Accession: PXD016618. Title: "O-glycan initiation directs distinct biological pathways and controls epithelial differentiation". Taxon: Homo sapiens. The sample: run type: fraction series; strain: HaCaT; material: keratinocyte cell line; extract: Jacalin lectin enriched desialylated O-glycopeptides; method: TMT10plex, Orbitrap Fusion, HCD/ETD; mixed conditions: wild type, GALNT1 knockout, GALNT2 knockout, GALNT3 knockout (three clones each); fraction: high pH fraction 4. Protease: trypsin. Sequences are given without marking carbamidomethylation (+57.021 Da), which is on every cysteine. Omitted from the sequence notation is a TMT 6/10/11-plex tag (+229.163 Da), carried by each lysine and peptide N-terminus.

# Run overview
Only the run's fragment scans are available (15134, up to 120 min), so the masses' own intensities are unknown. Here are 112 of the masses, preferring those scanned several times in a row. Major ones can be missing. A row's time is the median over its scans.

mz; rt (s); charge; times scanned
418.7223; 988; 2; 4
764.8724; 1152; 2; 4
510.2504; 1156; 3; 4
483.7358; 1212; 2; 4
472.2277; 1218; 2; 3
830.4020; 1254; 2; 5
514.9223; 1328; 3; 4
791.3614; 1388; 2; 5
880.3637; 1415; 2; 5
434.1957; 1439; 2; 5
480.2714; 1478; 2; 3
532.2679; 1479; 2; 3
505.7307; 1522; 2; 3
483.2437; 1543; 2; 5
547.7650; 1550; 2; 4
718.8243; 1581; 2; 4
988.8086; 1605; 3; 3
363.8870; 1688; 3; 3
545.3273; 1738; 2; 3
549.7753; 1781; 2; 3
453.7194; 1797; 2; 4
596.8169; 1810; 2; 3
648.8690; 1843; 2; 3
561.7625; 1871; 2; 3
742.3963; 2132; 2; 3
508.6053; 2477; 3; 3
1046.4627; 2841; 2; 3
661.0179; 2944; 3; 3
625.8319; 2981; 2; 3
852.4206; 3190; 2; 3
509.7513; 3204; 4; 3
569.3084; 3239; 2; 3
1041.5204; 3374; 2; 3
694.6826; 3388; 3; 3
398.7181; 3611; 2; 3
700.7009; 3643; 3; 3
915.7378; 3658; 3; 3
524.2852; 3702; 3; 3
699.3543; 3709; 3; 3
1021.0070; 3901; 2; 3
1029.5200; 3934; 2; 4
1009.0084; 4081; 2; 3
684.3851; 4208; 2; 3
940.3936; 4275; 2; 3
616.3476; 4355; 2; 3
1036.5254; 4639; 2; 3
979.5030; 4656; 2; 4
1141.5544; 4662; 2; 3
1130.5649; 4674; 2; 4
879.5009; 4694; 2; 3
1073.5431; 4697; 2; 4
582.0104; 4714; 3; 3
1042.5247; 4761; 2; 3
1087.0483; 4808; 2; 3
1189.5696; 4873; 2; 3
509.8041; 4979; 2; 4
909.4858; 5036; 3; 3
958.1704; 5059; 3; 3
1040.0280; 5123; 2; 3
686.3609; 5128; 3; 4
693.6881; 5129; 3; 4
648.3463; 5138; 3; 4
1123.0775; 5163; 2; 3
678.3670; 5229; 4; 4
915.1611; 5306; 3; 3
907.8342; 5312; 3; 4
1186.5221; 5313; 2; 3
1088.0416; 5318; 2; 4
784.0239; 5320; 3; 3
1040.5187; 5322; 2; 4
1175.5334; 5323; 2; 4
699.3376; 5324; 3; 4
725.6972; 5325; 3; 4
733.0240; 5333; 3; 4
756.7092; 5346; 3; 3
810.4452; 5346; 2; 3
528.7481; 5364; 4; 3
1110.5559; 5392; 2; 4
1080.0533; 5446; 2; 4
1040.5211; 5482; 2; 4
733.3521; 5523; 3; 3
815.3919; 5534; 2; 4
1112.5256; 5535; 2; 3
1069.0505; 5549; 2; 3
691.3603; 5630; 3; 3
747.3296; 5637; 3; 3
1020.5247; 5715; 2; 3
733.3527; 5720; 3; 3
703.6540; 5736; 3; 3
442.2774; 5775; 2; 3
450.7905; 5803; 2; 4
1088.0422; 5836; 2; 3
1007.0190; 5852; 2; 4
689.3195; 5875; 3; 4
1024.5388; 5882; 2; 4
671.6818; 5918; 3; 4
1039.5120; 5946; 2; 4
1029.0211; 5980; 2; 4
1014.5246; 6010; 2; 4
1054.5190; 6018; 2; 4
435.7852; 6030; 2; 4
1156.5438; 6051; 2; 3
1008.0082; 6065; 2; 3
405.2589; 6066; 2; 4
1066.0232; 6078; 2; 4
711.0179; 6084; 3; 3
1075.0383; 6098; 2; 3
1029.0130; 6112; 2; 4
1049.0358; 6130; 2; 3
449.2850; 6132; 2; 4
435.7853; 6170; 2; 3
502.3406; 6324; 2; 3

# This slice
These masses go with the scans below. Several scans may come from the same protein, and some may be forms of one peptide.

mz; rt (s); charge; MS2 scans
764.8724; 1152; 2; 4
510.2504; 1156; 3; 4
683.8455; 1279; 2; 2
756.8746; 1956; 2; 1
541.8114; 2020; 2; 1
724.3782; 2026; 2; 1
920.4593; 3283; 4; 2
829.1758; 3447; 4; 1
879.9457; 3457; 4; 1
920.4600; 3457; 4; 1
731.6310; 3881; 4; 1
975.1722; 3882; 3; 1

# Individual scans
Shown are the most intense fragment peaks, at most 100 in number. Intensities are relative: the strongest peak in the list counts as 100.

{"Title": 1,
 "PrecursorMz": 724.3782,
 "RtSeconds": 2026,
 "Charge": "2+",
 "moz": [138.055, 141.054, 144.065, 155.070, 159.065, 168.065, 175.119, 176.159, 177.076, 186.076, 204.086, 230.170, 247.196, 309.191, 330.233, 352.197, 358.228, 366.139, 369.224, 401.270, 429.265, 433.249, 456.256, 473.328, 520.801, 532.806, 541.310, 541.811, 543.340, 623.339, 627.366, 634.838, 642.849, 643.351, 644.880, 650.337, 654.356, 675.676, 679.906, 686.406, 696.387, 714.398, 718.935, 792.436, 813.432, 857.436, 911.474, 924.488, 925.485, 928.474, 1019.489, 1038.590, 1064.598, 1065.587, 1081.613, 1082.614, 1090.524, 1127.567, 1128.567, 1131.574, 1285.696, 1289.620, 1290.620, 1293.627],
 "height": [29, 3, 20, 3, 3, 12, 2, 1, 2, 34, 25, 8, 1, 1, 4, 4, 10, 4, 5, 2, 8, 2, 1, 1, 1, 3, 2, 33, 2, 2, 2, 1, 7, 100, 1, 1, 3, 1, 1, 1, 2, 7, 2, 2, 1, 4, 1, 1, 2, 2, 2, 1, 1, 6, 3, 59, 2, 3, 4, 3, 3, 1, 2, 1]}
Top hit: QAPTSPPR with O-linked sugar of composition HexNAc1Hex1 (+365.132 Da) (unlocalised) [90%]
What each peak is: 175.119 (y1), 369.224 (y3), 456.256 (y4), 654.356 (y6), 358.228 (b1), 429.265 (b2), 627.366 (b4), 714.398 (b5), 352.197 (y3-NH3), 696.387 (b5-H2O), 330.233 (a1), 401.270 (a2), 686.406 (a5), 138.055 (HexNAc fragment oxonium), 144.065 (HexNAc fragment oxonium), 168.065 (HexNAc-2H2O oxonium), 186.076 (HexNAc-H2O oxonium), 204.086 (HexNAc oxonium), 366.139 (HexHexNAc oxonium), 541.811 (Y0++), 643.351 (Y1++), 1082.614 (Y0), 1285.696 (Y1), 230.170 (cleaved tag)

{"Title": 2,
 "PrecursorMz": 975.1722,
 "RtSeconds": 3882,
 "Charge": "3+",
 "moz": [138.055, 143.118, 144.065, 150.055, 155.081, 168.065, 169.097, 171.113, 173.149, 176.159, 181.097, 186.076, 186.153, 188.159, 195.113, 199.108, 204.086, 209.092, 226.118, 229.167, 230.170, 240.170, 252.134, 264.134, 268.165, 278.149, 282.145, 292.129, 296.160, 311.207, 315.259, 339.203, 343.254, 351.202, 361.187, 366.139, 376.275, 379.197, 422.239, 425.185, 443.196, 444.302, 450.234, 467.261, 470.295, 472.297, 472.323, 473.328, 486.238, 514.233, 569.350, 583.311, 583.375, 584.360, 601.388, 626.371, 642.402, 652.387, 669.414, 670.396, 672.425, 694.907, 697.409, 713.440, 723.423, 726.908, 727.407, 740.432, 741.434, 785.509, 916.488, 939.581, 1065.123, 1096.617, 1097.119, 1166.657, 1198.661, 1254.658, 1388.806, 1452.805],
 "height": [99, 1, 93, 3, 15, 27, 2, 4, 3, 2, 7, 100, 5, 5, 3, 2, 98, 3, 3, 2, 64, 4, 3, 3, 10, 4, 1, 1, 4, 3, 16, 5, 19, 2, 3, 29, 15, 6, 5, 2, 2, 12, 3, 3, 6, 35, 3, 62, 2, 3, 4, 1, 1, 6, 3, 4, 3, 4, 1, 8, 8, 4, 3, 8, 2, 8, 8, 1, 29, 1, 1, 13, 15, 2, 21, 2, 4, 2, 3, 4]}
Top hit: LEPTAPPTM[Oxidation]APGLAQPK + O-linked sugar of composition HexNAc2Hex2 (+730.264 Da) (site open) [90%]
What each peak is: 376.275 (y1), 473.328 (y2), 601.388 (y3), 672.425 (y4), 785.509 (y5), 939.581 (y7), 470.295 (y7++), 1452.805 (y12), 726.908 (y12++), 343.254 (b1), 472.297 (b2), 569.350 (b3), 670.396 (b4), 741.434 (b5), 1254.658 (b10), 583.375 (y3-H2O), 584.360 (y3-NH3), 1388.806 (y12-CH4SO), 694.907 (y12-CH4SO++), 652.387 (b4-H2O), 723.423 (b5-H2O), 315.259 (a1), 444.302 (a2), 642.402 (a4), 713.440 (a5), 138.055 (HexNAc fragment oxonium), 144.065 (HexNAc fragment oxonium), 168.065 (HexNAc-2H2O oxonium), 186.076 (HexNAc-H2O oxonium), 204.086 (HexNAc oxonium), 366.139 (HexHexNAc oxonium), 1097.119 (Y0++), 1198.661 (Y1++), 143.118 (int GL-CO), 155.081 (int PG), 169.097 (int AP), 171.113 (int GL), 181.097 (int PT-H2O), 195.113 (int PP), 199.108 (int PT), 226.118 (int QP), 268.165 (int PGL), 278.149 (int PPT-H2O), 296.160 (int PPT), 339.203 (int APGL), 443.196 (int PPTM[Oxidation]), 467.261 (int PGLAQ), 514.233 (int PPTM[Oxidation]A), 230.170 (cleaved tag), 727.407 (y12++ isotope)

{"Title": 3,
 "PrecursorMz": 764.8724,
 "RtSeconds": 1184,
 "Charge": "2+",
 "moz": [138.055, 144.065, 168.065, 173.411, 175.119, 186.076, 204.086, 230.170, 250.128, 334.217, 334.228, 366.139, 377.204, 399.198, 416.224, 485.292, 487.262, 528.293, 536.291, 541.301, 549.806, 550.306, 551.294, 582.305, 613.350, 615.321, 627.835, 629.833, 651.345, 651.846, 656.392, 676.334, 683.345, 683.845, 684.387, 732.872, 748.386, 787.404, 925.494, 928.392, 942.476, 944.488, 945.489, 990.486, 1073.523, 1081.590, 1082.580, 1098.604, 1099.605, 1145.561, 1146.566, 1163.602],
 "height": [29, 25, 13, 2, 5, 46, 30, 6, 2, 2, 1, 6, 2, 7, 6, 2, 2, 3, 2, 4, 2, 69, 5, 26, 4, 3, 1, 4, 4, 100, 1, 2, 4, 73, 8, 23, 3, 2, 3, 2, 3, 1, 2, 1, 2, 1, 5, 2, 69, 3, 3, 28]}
Top hit: M[Oxidation]ATQAPGSR, carrying O-linked sugar of composition HexNAc1Hex1 (+365.132 Da) at an undetermined site [90%]
What each peak is: 175.119 (y1), 416.224 (y4), 487.262 (y5), 615.321 (y6), 787.404 (y8), 377.204 (b1), 748.386 (b5), 399.198 (y4-NH3), 485.292 (b3-CH4SO), 613.350 (b4-CH4SO), 684.387 (b5-CH4SO), 925.494 (b8-CH4SO), 138.055 (HexNAc fragment oxonium), 144.065 (HexNAc fragment oxonium), 168.065 (HexNAc-2H2O oxonium), 186.076 (HexNAc-H2O oxonium), 204.086 (HexNAc oxonium), 366.139 (HexHexNAc oxonium), 582.305 (Y0++), 683.845 (Y1++), 1163.602 (Y0), 732.872 (parent-CH4SO++), 230.170 (cleaved tag)

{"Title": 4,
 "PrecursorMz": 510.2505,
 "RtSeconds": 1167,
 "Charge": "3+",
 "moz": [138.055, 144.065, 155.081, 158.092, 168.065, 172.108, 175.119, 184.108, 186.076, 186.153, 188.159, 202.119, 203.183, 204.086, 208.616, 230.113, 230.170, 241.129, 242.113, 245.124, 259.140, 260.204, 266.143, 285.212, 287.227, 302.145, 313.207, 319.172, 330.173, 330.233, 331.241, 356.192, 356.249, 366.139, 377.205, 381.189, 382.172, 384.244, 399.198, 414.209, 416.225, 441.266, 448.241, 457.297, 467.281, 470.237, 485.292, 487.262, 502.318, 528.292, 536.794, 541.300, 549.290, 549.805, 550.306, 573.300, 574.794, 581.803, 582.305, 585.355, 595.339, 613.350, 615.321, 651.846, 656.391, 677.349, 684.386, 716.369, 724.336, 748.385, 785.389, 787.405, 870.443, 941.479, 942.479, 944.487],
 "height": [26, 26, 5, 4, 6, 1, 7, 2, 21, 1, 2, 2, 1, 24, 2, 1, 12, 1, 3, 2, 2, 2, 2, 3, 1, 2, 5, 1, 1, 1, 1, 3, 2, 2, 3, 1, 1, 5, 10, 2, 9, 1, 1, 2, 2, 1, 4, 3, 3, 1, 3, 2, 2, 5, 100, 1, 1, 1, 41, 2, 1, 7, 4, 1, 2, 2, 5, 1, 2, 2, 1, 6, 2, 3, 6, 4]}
Top hit: M[Oxidation]ATQAPGSR with O-linked sugar of composition HexNAc1Hex1 (+365.132 Da) (unlocalised) [90%]
What each peak is: 175.119 (y1), 319.172 (y3), 416.225 (y4), 208.616 (y4++), 487.262 (y5), 615.321 (y6), 716.369 (y7), 787.405 (y8), 377.205 (b1), 448.241 (b2), 549.290 (b3), 677.349 (b4), 748.385 (b5), 158.092 (y1-NH3), 245.124 (y2-NH3), 302.145 (y3-NH3), 399.198 (y4-NH3), 470.237 (y5-NH3), 384.244 (b2-CH4SO), 485.292 (b3-CH4SO), 613.350 (b4-CH4SO), 684.386 (b5-CH4SO), 138.055 (HexNAc fragment oxonium), 144.065 (HexNAc fragment oxonium), 168.065 (HexNAc-2H2O oxonium), 186.076 (HexNAc-H2O oxonium), 204.086 (HexNAc oxonium), 366.139 (HexHexNAc oxonium), 582.305 (Y0++), 155.081 (int PG), 202.119 (int TQ-CO), 230.113 (int TQ), 242.113 (int PGS), 230.170 (cleaved tag)

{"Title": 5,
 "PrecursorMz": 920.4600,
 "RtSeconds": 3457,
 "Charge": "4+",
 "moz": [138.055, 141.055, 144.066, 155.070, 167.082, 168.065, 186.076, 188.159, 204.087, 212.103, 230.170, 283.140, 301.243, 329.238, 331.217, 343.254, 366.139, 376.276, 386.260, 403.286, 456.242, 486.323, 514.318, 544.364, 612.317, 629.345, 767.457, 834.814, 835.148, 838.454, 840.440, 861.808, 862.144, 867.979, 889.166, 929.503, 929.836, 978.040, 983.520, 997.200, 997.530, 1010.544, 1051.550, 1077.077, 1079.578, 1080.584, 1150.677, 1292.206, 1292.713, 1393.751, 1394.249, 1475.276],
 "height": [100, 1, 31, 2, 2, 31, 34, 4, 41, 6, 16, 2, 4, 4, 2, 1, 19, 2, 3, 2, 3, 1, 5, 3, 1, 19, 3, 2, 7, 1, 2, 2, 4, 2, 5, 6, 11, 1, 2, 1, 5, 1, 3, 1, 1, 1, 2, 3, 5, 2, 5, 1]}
Top hit: VGQDPNAVTPEQLTTSRPSK + O-linked sugar of composition HexNAc3Hex3 (+1095.397 Da) (site open) [90%]
What each peak is: 376.276 (y1), 978.040 (y16++), 329.238 (b1), 386.260 (b2), 514.318 (b3), 629.345 (b4), 840.440 (b6), 1010.544 (b8), 612.317 (b4-NH3), 301.243 (a1), 486.323 (a3), 138.055 (HexNAc fragment oxonium), 144.066 (HexNAc fragment oxonium), 168.065 (HexNAc-2H2O oxonium), 186.076 (HexNAc-H2O oxonium), 204.087 (HexNAc oxonium), 366.139 (HexHexNAc oxonium), 861.808 (Y0+++), 1292.206 (Y0++), 1393.751 (Y1++), 212.103 (int PN), 283.140 (int PNA), 230.170 (cleaved tag), 862.144 (Y0+++ isotope), 1292.713 (Y0++ isotope), 1394.249 (Y1++ isotope)

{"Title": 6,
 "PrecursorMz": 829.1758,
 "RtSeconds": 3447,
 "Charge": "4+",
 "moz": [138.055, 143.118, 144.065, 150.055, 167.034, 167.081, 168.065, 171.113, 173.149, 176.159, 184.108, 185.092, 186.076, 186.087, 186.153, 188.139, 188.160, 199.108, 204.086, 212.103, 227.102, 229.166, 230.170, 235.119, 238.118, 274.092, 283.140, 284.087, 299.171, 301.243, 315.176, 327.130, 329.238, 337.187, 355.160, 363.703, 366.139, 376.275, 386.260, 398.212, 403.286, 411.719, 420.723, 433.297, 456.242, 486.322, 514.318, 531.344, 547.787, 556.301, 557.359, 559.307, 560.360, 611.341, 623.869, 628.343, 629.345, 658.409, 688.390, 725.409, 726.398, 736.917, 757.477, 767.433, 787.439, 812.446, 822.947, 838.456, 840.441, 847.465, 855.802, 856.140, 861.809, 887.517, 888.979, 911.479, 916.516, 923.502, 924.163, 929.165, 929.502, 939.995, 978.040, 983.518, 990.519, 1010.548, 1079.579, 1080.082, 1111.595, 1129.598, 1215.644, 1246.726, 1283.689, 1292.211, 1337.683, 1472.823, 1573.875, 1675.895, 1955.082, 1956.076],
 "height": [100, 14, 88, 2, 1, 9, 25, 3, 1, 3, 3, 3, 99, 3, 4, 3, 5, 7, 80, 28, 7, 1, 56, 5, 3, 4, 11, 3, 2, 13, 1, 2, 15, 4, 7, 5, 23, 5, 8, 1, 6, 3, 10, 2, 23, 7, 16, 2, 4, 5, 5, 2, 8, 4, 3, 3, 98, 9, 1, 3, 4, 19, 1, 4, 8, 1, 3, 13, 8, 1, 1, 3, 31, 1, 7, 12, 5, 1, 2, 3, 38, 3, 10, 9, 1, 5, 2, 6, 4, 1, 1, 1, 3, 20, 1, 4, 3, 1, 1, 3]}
Top hit: VGQDPNAVTPEQLTTSRPSK with O-linked sugar of composition HexNAc2Hex2 (+730.264 Da) (unlocalised) [90%]
What each peak is: 376.275 (y1), 560.360 (y3), 1246.726 (y9), 623.869 (y9++), 688.390 (y10++), 1472.823 (y11), 736.917 (y11++), 1573.875 (y12), 787.439 (y12++), 1955.082 (y16), 978.040 (y16++), 329.238 (b1), 386.260 (b2), 514.318 (b3), 629.345 (b4), 726.398 (b5), 840.441 (b6), 911.479 (b7), 1010.548 (b8), 1111.595 (b9), 1337.683 (b11), 887.517 (y6-NH3), 301.243 (a1), 486.322 (a3), 812.446 (a6), 138.055 (HexNAc fragment oxonium), 144.065 (HexNAc fragment oxonium), 168.065 (HexNAc-2H2O oxonium), 186.076 (HexNAc-H2O oxonium), 204.086 (HexNAc oxonium), 366.139 (HexHexNAc oxonium), 861.809 (Y0+++), 1292.211 (Y0++), 143.118 (int AV-CO), 167.081 (int PS-H2O), 171.113 (int AV), 184.108 (int PN-CO), 185.092 (int PS), 186.087 (int GQ), 199.108 (int TP), 212.103 (int PN), 227.102 (int PE), 283.140 (int PNA), 327.130 (int DPN), 355.160 (int PEQ), 230.170 (cleaved tag), 1956.076 (y16 isotope)

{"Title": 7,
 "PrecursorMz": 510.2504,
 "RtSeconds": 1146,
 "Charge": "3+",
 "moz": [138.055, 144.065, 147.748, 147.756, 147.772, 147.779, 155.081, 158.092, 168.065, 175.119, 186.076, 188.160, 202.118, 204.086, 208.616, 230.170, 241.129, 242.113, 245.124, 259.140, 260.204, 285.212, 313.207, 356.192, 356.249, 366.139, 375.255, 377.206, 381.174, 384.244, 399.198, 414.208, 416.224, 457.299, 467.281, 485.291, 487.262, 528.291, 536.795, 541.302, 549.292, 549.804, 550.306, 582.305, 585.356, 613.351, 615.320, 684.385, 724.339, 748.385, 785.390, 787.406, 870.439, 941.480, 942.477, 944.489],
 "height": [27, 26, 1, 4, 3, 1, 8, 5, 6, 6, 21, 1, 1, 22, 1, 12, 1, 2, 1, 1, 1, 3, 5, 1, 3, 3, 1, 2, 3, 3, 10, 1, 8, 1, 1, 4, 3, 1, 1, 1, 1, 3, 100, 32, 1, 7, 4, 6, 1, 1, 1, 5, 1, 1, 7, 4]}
Top hit: M[Oxidation]ATQAPGSR and O-linked sugar of composition HexNAc1Hex1 (+365.132 Da), position not fixed by the fragments [90%]
What each peak is: 175.119 (y1), 416.224 (y4), 208.616 (y4++), 487.262 (y5), 615.320 (y6), 787.406 (y8), 377.206 (b1), 549.292 (b3), 748.385 (b5), 158.092 (y1-NH3), 245.124 (y2-NH3), 399.198 (y4-NH3), 384.244 (b2-CH4SO), 485.291 (b3-CH4SO), 613.351 (b4-CH4SO), 684.385 (b5-CH4SO), 138.055 (HexNAc fragment oxonium), 144.065 (HexNAc fragment oxonium), 168.065 (HexNAc-2H2O oxonium), 186.076 (HexNAc-H2O oxonium), 204.086 (HexNAc oxonium), 366.139 (HexHexNAc oxonium), 582.305 (Y0++), 155.081 (int PG), 242.113 (int PGS), 230.170 (cleaved tag)

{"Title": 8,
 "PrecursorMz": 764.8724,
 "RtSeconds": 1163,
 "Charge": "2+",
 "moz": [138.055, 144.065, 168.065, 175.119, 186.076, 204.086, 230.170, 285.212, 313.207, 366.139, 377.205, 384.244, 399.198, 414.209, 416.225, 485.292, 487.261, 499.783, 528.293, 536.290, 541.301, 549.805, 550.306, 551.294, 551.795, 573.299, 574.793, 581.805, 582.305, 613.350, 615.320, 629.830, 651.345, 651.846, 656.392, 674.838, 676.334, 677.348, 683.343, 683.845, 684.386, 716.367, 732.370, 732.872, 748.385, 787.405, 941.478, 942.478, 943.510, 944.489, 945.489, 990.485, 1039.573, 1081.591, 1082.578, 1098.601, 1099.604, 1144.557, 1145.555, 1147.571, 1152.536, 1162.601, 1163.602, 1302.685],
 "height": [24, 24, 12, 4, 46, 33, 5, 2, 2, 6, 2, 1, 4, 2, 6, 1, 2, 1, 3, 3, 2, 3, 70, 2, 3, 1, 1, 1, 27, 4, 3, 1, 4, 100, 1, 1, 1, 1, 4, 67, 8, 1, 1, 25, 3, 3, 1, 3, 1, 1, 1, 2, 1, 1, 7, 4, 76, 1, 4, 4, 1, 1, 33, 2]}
Top hit: M[Oxidation]ATQAPGSR, carrying O-linked sugar of composition HexNAc1Hex1 (+365.132 Da) at an undetermined site [90%]
What each peak is: 175.119 (y1), 416.225 (y4), 487.261 (y5), 615.320 (y6), 716.367 (y7), 787.405 (y8), 377.205 (b1), 677.348 (b4), 748.385 (b5), 399.198 (y4-NH3), 384.244 (b2-CH4SO), 485.292 (b3-CH4SO), 613.350 (b4-CH4SO), 684.386 (b5-CH4SO), 138.055 (HexNAc fragment oxonium), 144.065 (HexNAc fragment oxonium), 168.065 (HexNAc-2H2O oxonium), 186.076 (HexNAc-H2O oxonium), 204.086 (HexNAc oxonium), 366.139 (HexHexNAc oxonium), 582.305 (Y0++), 683.845 (Y1++), 1163.602 (Y0), 732.872 (parent-CH4SO++), 230.170 (cleaved tag)

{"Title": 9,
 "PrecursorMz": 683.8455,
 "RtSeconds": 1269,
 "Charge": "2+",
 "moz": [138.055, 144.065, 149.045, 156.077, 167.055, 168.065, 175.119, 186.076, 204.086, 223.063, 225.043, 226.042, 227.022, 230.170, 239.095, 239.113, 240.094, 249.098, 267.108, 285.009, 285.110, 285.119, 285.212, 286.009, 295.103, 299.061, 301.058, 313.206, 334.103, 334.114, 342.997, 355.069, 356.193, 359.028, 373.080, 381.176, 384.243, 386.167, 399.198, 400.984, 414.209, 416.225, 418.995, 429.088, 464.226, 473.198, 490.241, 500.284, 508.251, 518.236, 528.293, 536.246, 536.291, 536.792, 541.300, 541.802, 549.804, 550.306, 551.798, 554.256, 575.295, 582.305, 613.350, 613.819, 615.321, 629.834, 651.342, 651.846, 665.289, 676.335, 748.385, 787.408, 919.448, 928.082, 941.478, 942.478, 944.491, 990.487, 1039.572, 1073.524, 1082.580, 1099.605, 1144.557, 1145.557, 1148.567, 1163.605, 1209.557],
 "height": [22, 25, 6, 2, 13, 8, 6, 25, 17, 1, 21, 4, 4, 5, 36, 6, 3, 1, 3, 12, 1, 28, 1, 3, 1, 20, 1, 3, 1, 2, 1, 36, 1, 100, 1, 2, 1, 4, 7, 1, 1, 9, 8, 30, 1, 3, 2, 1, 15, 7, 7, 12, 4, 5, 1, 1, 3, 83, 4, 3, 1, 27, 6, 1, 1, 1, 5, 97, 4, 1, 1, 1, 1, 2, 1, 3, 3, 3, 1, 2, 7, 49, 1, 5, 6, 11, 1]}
Top hit: M[Oxidation]ATQAPGSR and O-linked sugar of composition HexNAc1 (+203.079 Da), position not fixed by the fragments [90%]
What each peak is: 175.119 (y1), 416.225 (y4), 615.321 (y6), 787.408 (y8), 748.385 (b5), 399.198 (y4-NH3), 384.243 (b2-CH4SO), 613.350 (b4-CH4SO), 138.055 (HexNAc fragment oxonium), 144.065 (HexNAc fragment oxonium), 168.065 (HexNAc-2H2O oxonium), 186.076 (HexNAc-H2O oxonium), 204.086 (HexNAc oxonium), 582.305 (Y0++), 1163.605 (Y0), 651.846 (parent-CH4SO++), 230.170 (cleaved tag)

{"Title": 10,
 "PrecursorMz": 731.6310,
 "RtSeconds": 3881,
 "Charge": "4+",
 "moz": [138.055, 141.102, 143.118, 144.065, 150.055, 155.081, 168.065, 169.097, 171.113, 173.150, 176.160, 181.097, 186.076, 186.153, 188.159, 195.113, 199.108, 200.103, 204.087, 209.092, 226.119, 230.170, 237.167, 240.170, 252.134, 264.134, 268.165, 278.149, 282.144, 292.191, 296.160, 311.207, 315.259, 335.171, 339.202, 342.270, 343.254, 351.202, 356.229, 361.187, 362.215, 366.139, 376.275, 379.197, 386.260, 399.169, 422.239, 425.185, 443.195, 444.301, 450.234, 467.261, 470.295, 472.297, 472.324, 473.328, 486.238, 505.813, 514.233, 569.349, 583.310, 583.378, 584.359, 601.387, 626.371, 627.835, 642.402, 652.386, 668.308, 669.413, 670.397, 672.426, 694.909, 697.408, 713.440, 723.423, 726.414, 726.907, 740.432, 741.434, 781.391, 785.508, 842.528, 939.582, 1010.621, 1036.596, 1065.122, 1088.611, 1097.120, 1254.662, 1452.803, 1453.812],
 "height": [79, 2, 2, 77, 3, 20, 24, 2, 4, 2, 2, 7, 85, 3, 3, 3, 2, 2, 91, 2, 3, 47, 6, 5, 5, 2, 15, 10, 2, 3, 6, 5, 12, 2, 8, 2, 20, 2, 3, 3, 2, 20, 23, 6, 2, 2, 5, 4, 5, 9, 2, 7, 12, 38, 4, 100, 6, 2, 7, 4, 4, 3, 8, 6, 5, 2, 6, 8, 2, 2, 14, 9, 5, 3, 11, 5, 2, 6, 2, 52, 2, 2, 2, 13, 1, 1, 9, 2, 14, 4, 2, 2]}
Top hit: LEPTAPPTM[Oxidation]APGLAQPK, carrying O-linked sugar of composition HexNAc2Hex2 (+730.264 Da) at an undetermined site [90%]
What each peak is: 376.275 (y1), 473.328 (y2), 237.167 (y2++), 601.387 (y3), 672.426 (y4), 785.508 (y5), 842.528 (y6), 939.582 (y7), 470.295 (y7++), 1010.621 (y8), 505.813 (y8++), 1452.803 (y12), 726.907 (y12++), 343.254 (b1), 472.297 (b2), 569.349 (b3), 670.397 (b4), 741.434 (b5), 1036.596 (b8), 1254.662 (b10), 583.378 (y3-H2O), 584.359 (y3-NH3), 694.909 (y12-CH4SO++), 652.386 (b4-H2O), 723.423 (b5-H2O), 315.259 (a1), 444.301 (a2), 642.402 (a4), 713.440 (a5), 138.055 (HexNAc fragment oxonium), 144.065 (HexNAc fragment oxonium), 168.065 (HexNAc-2H2O oxonium), 186.076 (HexNAc-H2O oxonium), 204.087 (HexNAc oxonium), 366.139 (HexHexNAc oxonium), 1097.120 (Y0++), 141.102 (int AP-CO), 143.118 (int GL-CO), 155.081 (int PG), 169.097 (int AP), 171.113 (int GL), 181.097 (int PT-H2O), 195.113 (int PP), 199.108 (int PT), 200.103 (int AQ), 226.119 (int QP), 268.165 (int PGL), 278.149 (int PPT-H2O), 296.160 (int PPT), 339.202 (int APGL), 443.195 (int PPTM[Oxidation]), 467.261 (int PGLAQ), 514.233 (int PPTM[Oxidation]A), 230.170 (cleaved tag), 1453.812 (y12 isotope)

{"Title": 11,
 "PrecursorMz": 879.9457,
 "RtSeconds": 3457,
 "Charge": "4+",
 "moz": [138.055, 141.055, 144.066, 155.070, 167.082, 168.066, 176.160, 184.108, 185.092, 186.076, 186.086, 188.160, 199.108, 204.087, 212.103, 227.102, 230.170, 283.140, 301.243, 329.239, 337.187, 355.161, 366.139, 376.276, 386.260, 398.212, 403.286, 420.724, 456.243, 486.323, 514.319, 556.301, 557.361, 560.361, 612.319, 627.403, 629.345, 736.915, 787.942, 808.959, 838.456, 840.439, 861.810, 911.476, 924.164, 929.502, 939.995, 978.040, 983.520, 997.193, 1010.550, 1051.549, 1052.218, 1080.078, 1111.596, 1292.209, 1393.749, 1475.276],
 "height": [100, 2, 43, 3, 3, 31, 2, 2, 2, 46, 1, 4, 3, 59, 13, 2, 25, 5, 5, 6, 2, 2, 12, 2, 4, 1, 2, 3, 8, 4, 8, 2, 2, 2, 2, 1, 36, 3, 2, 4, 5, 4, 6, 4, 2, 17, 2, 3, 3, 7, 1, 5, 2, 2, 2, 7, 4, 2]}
Top hit: VGQDPNAVTPEQLTTSRPSK with O-linked sugar of composition HexNAc3Hex2 (+933.344 Da); the site is not settled [90%]
What each peak is: 376.276 (y1), 560.361 (y3), 736.915 (y11++), 978.040 (y16++), 329.239 (b1), 386.260 (b2), 514.319 (b3), 629.345 (b4), 840.439 (b6), 911.476 (b7), 1010.550 (b8), 1111.596 (b9), 612.319 (b4-NH3), 301.243 (a1), 486.323 (a3), 138.055 (HexNAc fragment oxonium), 144.066 (HexNAc fragment oxonium), 168.066 (HexNAc-2H2O oxonium), 186.076 (HexNAc-H2O oxonium), 204.087 (HexNAc oxonium), 366.139 (HexHexNAc oxonium), 861.810 (Y0+++), 1292.209 (Y0++), 1393.749 (Y1++), 167.082 (int PS-H2O), 184.108 (int PN-CO), 185.092 (int PS), 186.086 (int GQ), 199.108 (int TP), 212.103 (int PN), 227.102 (int PE), 283.140 (int PNA), 355.161 (int PEQ), 230.170 (cleaved tag)

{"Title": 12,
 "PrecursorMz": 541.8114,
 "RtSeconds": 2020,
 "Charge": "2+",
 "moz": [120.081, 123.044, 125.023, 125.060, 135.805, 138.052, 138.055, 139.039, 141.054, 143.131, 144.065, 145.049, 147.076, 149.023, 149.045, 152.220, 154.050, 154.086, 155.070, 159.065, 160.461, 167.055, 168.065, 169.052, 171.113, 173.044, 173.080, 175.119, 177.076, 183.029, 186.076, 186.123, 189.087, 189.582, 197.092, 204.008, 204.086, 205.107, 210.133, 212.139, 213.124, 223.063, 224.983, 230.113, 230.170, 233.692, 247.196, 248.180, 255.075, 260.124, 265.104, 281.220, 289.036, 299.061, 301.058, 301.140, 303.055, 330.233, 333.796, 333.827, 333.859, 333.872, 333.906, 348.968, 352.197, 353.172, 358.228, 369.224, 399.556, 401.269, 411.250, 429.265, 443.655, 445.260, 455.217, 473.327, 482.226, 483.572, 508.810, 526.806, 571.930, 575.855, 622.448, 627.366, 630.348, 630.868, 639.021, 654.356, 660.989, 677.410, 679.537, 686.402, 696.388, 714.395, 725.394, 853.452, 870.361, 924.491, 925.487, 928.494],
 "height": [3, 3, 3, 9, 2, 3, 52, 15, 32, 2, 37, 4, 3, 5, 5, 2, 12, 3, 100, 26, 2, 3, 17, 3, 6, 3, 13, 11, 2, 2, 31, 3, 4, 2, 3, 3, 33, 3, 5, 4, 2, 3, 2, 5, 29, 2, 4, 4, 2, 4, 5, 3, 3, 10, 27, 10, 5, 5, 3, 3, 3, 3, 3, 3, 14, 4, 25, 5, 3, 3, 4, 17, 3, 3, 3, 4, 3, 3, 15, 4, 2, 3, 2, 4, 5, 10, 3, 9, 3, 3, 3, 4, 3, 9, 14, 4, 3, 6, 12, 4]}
Top hit: QAPTSPPR [90%]
What each peak is: 175.119 (y1), 369.224 (y3), 654.356 (y6), 725.394 (y7), 358.228 (b1), 429.265 (b2), 627.366 (b4), 714.395 (b5), 352.197 (y3-NH3), 696.388 (b5-H2O), 330.233 (a1), 401.269 (a2), 686.402 (a5), 230.170 (cleaved tag)

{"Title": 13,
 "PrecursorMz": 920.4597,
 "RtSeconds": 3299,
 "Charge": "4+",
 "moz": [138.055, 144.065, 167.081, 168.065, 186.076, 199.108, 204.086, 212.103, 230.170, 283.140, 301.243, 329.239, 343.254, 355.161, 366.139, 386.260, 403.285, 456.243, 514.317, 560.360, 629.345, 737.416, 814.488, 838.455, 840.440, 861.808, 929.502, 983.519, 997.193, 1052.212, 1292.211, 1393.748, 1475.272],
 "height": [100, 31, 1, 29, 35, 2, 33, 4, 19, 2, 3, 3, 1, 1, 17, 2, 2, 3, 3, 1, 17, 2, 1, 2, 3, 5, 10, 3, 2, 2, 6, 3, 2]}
Top hit: no confident match

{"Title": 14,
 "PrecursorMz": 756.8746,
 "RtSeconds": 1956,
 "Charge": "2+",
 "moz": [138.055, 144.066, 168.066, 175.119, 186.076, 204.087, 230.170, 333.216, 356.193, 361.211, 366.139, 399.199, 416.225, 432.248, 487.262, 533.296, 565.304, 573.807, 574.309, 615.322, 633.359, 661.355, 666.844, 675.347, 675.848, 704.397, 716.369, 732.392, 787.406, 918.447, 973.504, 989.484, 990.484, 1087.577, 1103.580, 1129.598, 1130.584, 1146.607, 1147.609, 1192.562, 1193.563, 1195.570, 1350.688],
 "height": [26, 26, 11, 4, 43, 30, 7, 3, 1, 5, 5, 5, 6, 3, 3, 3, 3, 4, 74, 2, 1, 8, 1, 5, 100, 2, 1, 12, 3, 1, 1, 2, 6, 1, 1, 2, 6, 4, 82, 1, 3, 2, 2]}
Top hit: MATQAPGSR plus O-linked sugar of composition HexNAc1Hex1 (+365.132 Da), site not determined [90%]
What each peak is: 175.119 (y1), 416.225 (y4), 487.262 (y5), 615.322 (y6), 716.369 (y7), 787.406 (y8), 361.211 (b1), 432.248 (b2), 533.296 (b3), 661.355 (b4), 732.392 (b5), 973.504 (b8), 399.199 (y4-NH3), 333.216 (a1), 633.359 (a4), 704.397 (a5), 138.055 (HexNAc fragment oxonium), 144.066 (HexNAc fragment oxonium), 168.066 (HexNAc-2H2O oxonium), 186.076 (HexNAc-H2O oxonium), 204.087 (HexNAc oxonium), 366.139 (HexHexNAc oxonium), 574.309 (Y0++), 675.848 (Y1++), 1147.609 (Y0), 1350.688 (Y1), 230.170 (cleaved tag)

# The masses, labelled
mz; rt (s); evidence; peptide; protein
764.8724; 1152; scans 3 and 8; M[Oxidation]ATQAPGSR, carrying O-linked sugar of composition HexNAc1Hex1 (+365.132 Da) at an undetermined site; EFNB1
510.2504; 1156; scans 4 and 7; M[Oxidation]ATQAPGSR, carrying O-linked sugar of composition HexNAc1Hex1 (+365.132 Da) at an undetermined site; EFNB1
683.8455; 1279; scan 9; M[Oxidation]ATQAPGSR, carrying O-linked sugar of composition HexNAc1 (+203.079 Da) at an undetermined site; EFNB1
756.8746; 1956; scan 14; MATQAPGSR with O-linked sugar of composition HexNAc1Hex1 (+365.132 Da) (unlocalised); EFNB1
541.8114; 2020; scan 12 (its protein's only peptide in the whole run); QAPTSPPR; IGSF8 (rests on one peptide)
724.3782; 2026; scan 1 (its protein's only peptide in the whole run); QAPTSPPR plus O-linked sugar of composition HexNAc1Hex1 (+365.132 Da), site not determined; IGSF8 (rests on one peptide)
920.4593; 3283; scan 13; no label; -
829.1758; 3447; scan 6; VGQDPNAVTPEQLTTSRPSK with O-linked sugar of composition HexNAc2Hex2 (+730.264 Da) (unlocalised); EFNB1
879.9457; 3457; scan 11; VGQDPNAVTPEQLTTSRPSK with O-linked sugar of composition HexNAc3Hex2 (+933.344 Da); the site is not settled; EFNB1
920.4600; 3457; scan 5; VGQDPNAVTPEQLTTSRPSK with O-linked sugar of composition HexNAc3Hex3 (+1095.397 Da); the site is not settled; EFNB1
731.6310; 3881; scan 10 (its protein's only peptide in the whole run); LEPTAPPTM[Oxidation]APGLAQPK plus O-linked sugar of composition HexNAc2Hex2 (+730.264 Da), site not determined; ULBP3 (rests on one peptide)
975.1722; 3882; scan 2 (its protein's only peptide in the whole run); LEPTAPPTM[Oxidation]APGLAQPK plus O-linked sugar of composition HexNAc2Hex2 (+730.264 Da), site not determined; ULBP3 (rests on one peptide)

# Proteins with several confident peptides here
- Scans 3, 4, 5, 6, 7, 8, 9, 11 and 14: 2 peptides of Ephrin-B1 (EFNB1, P98172). These scans cover residues 164-183 and 191-199 of its 346 residues.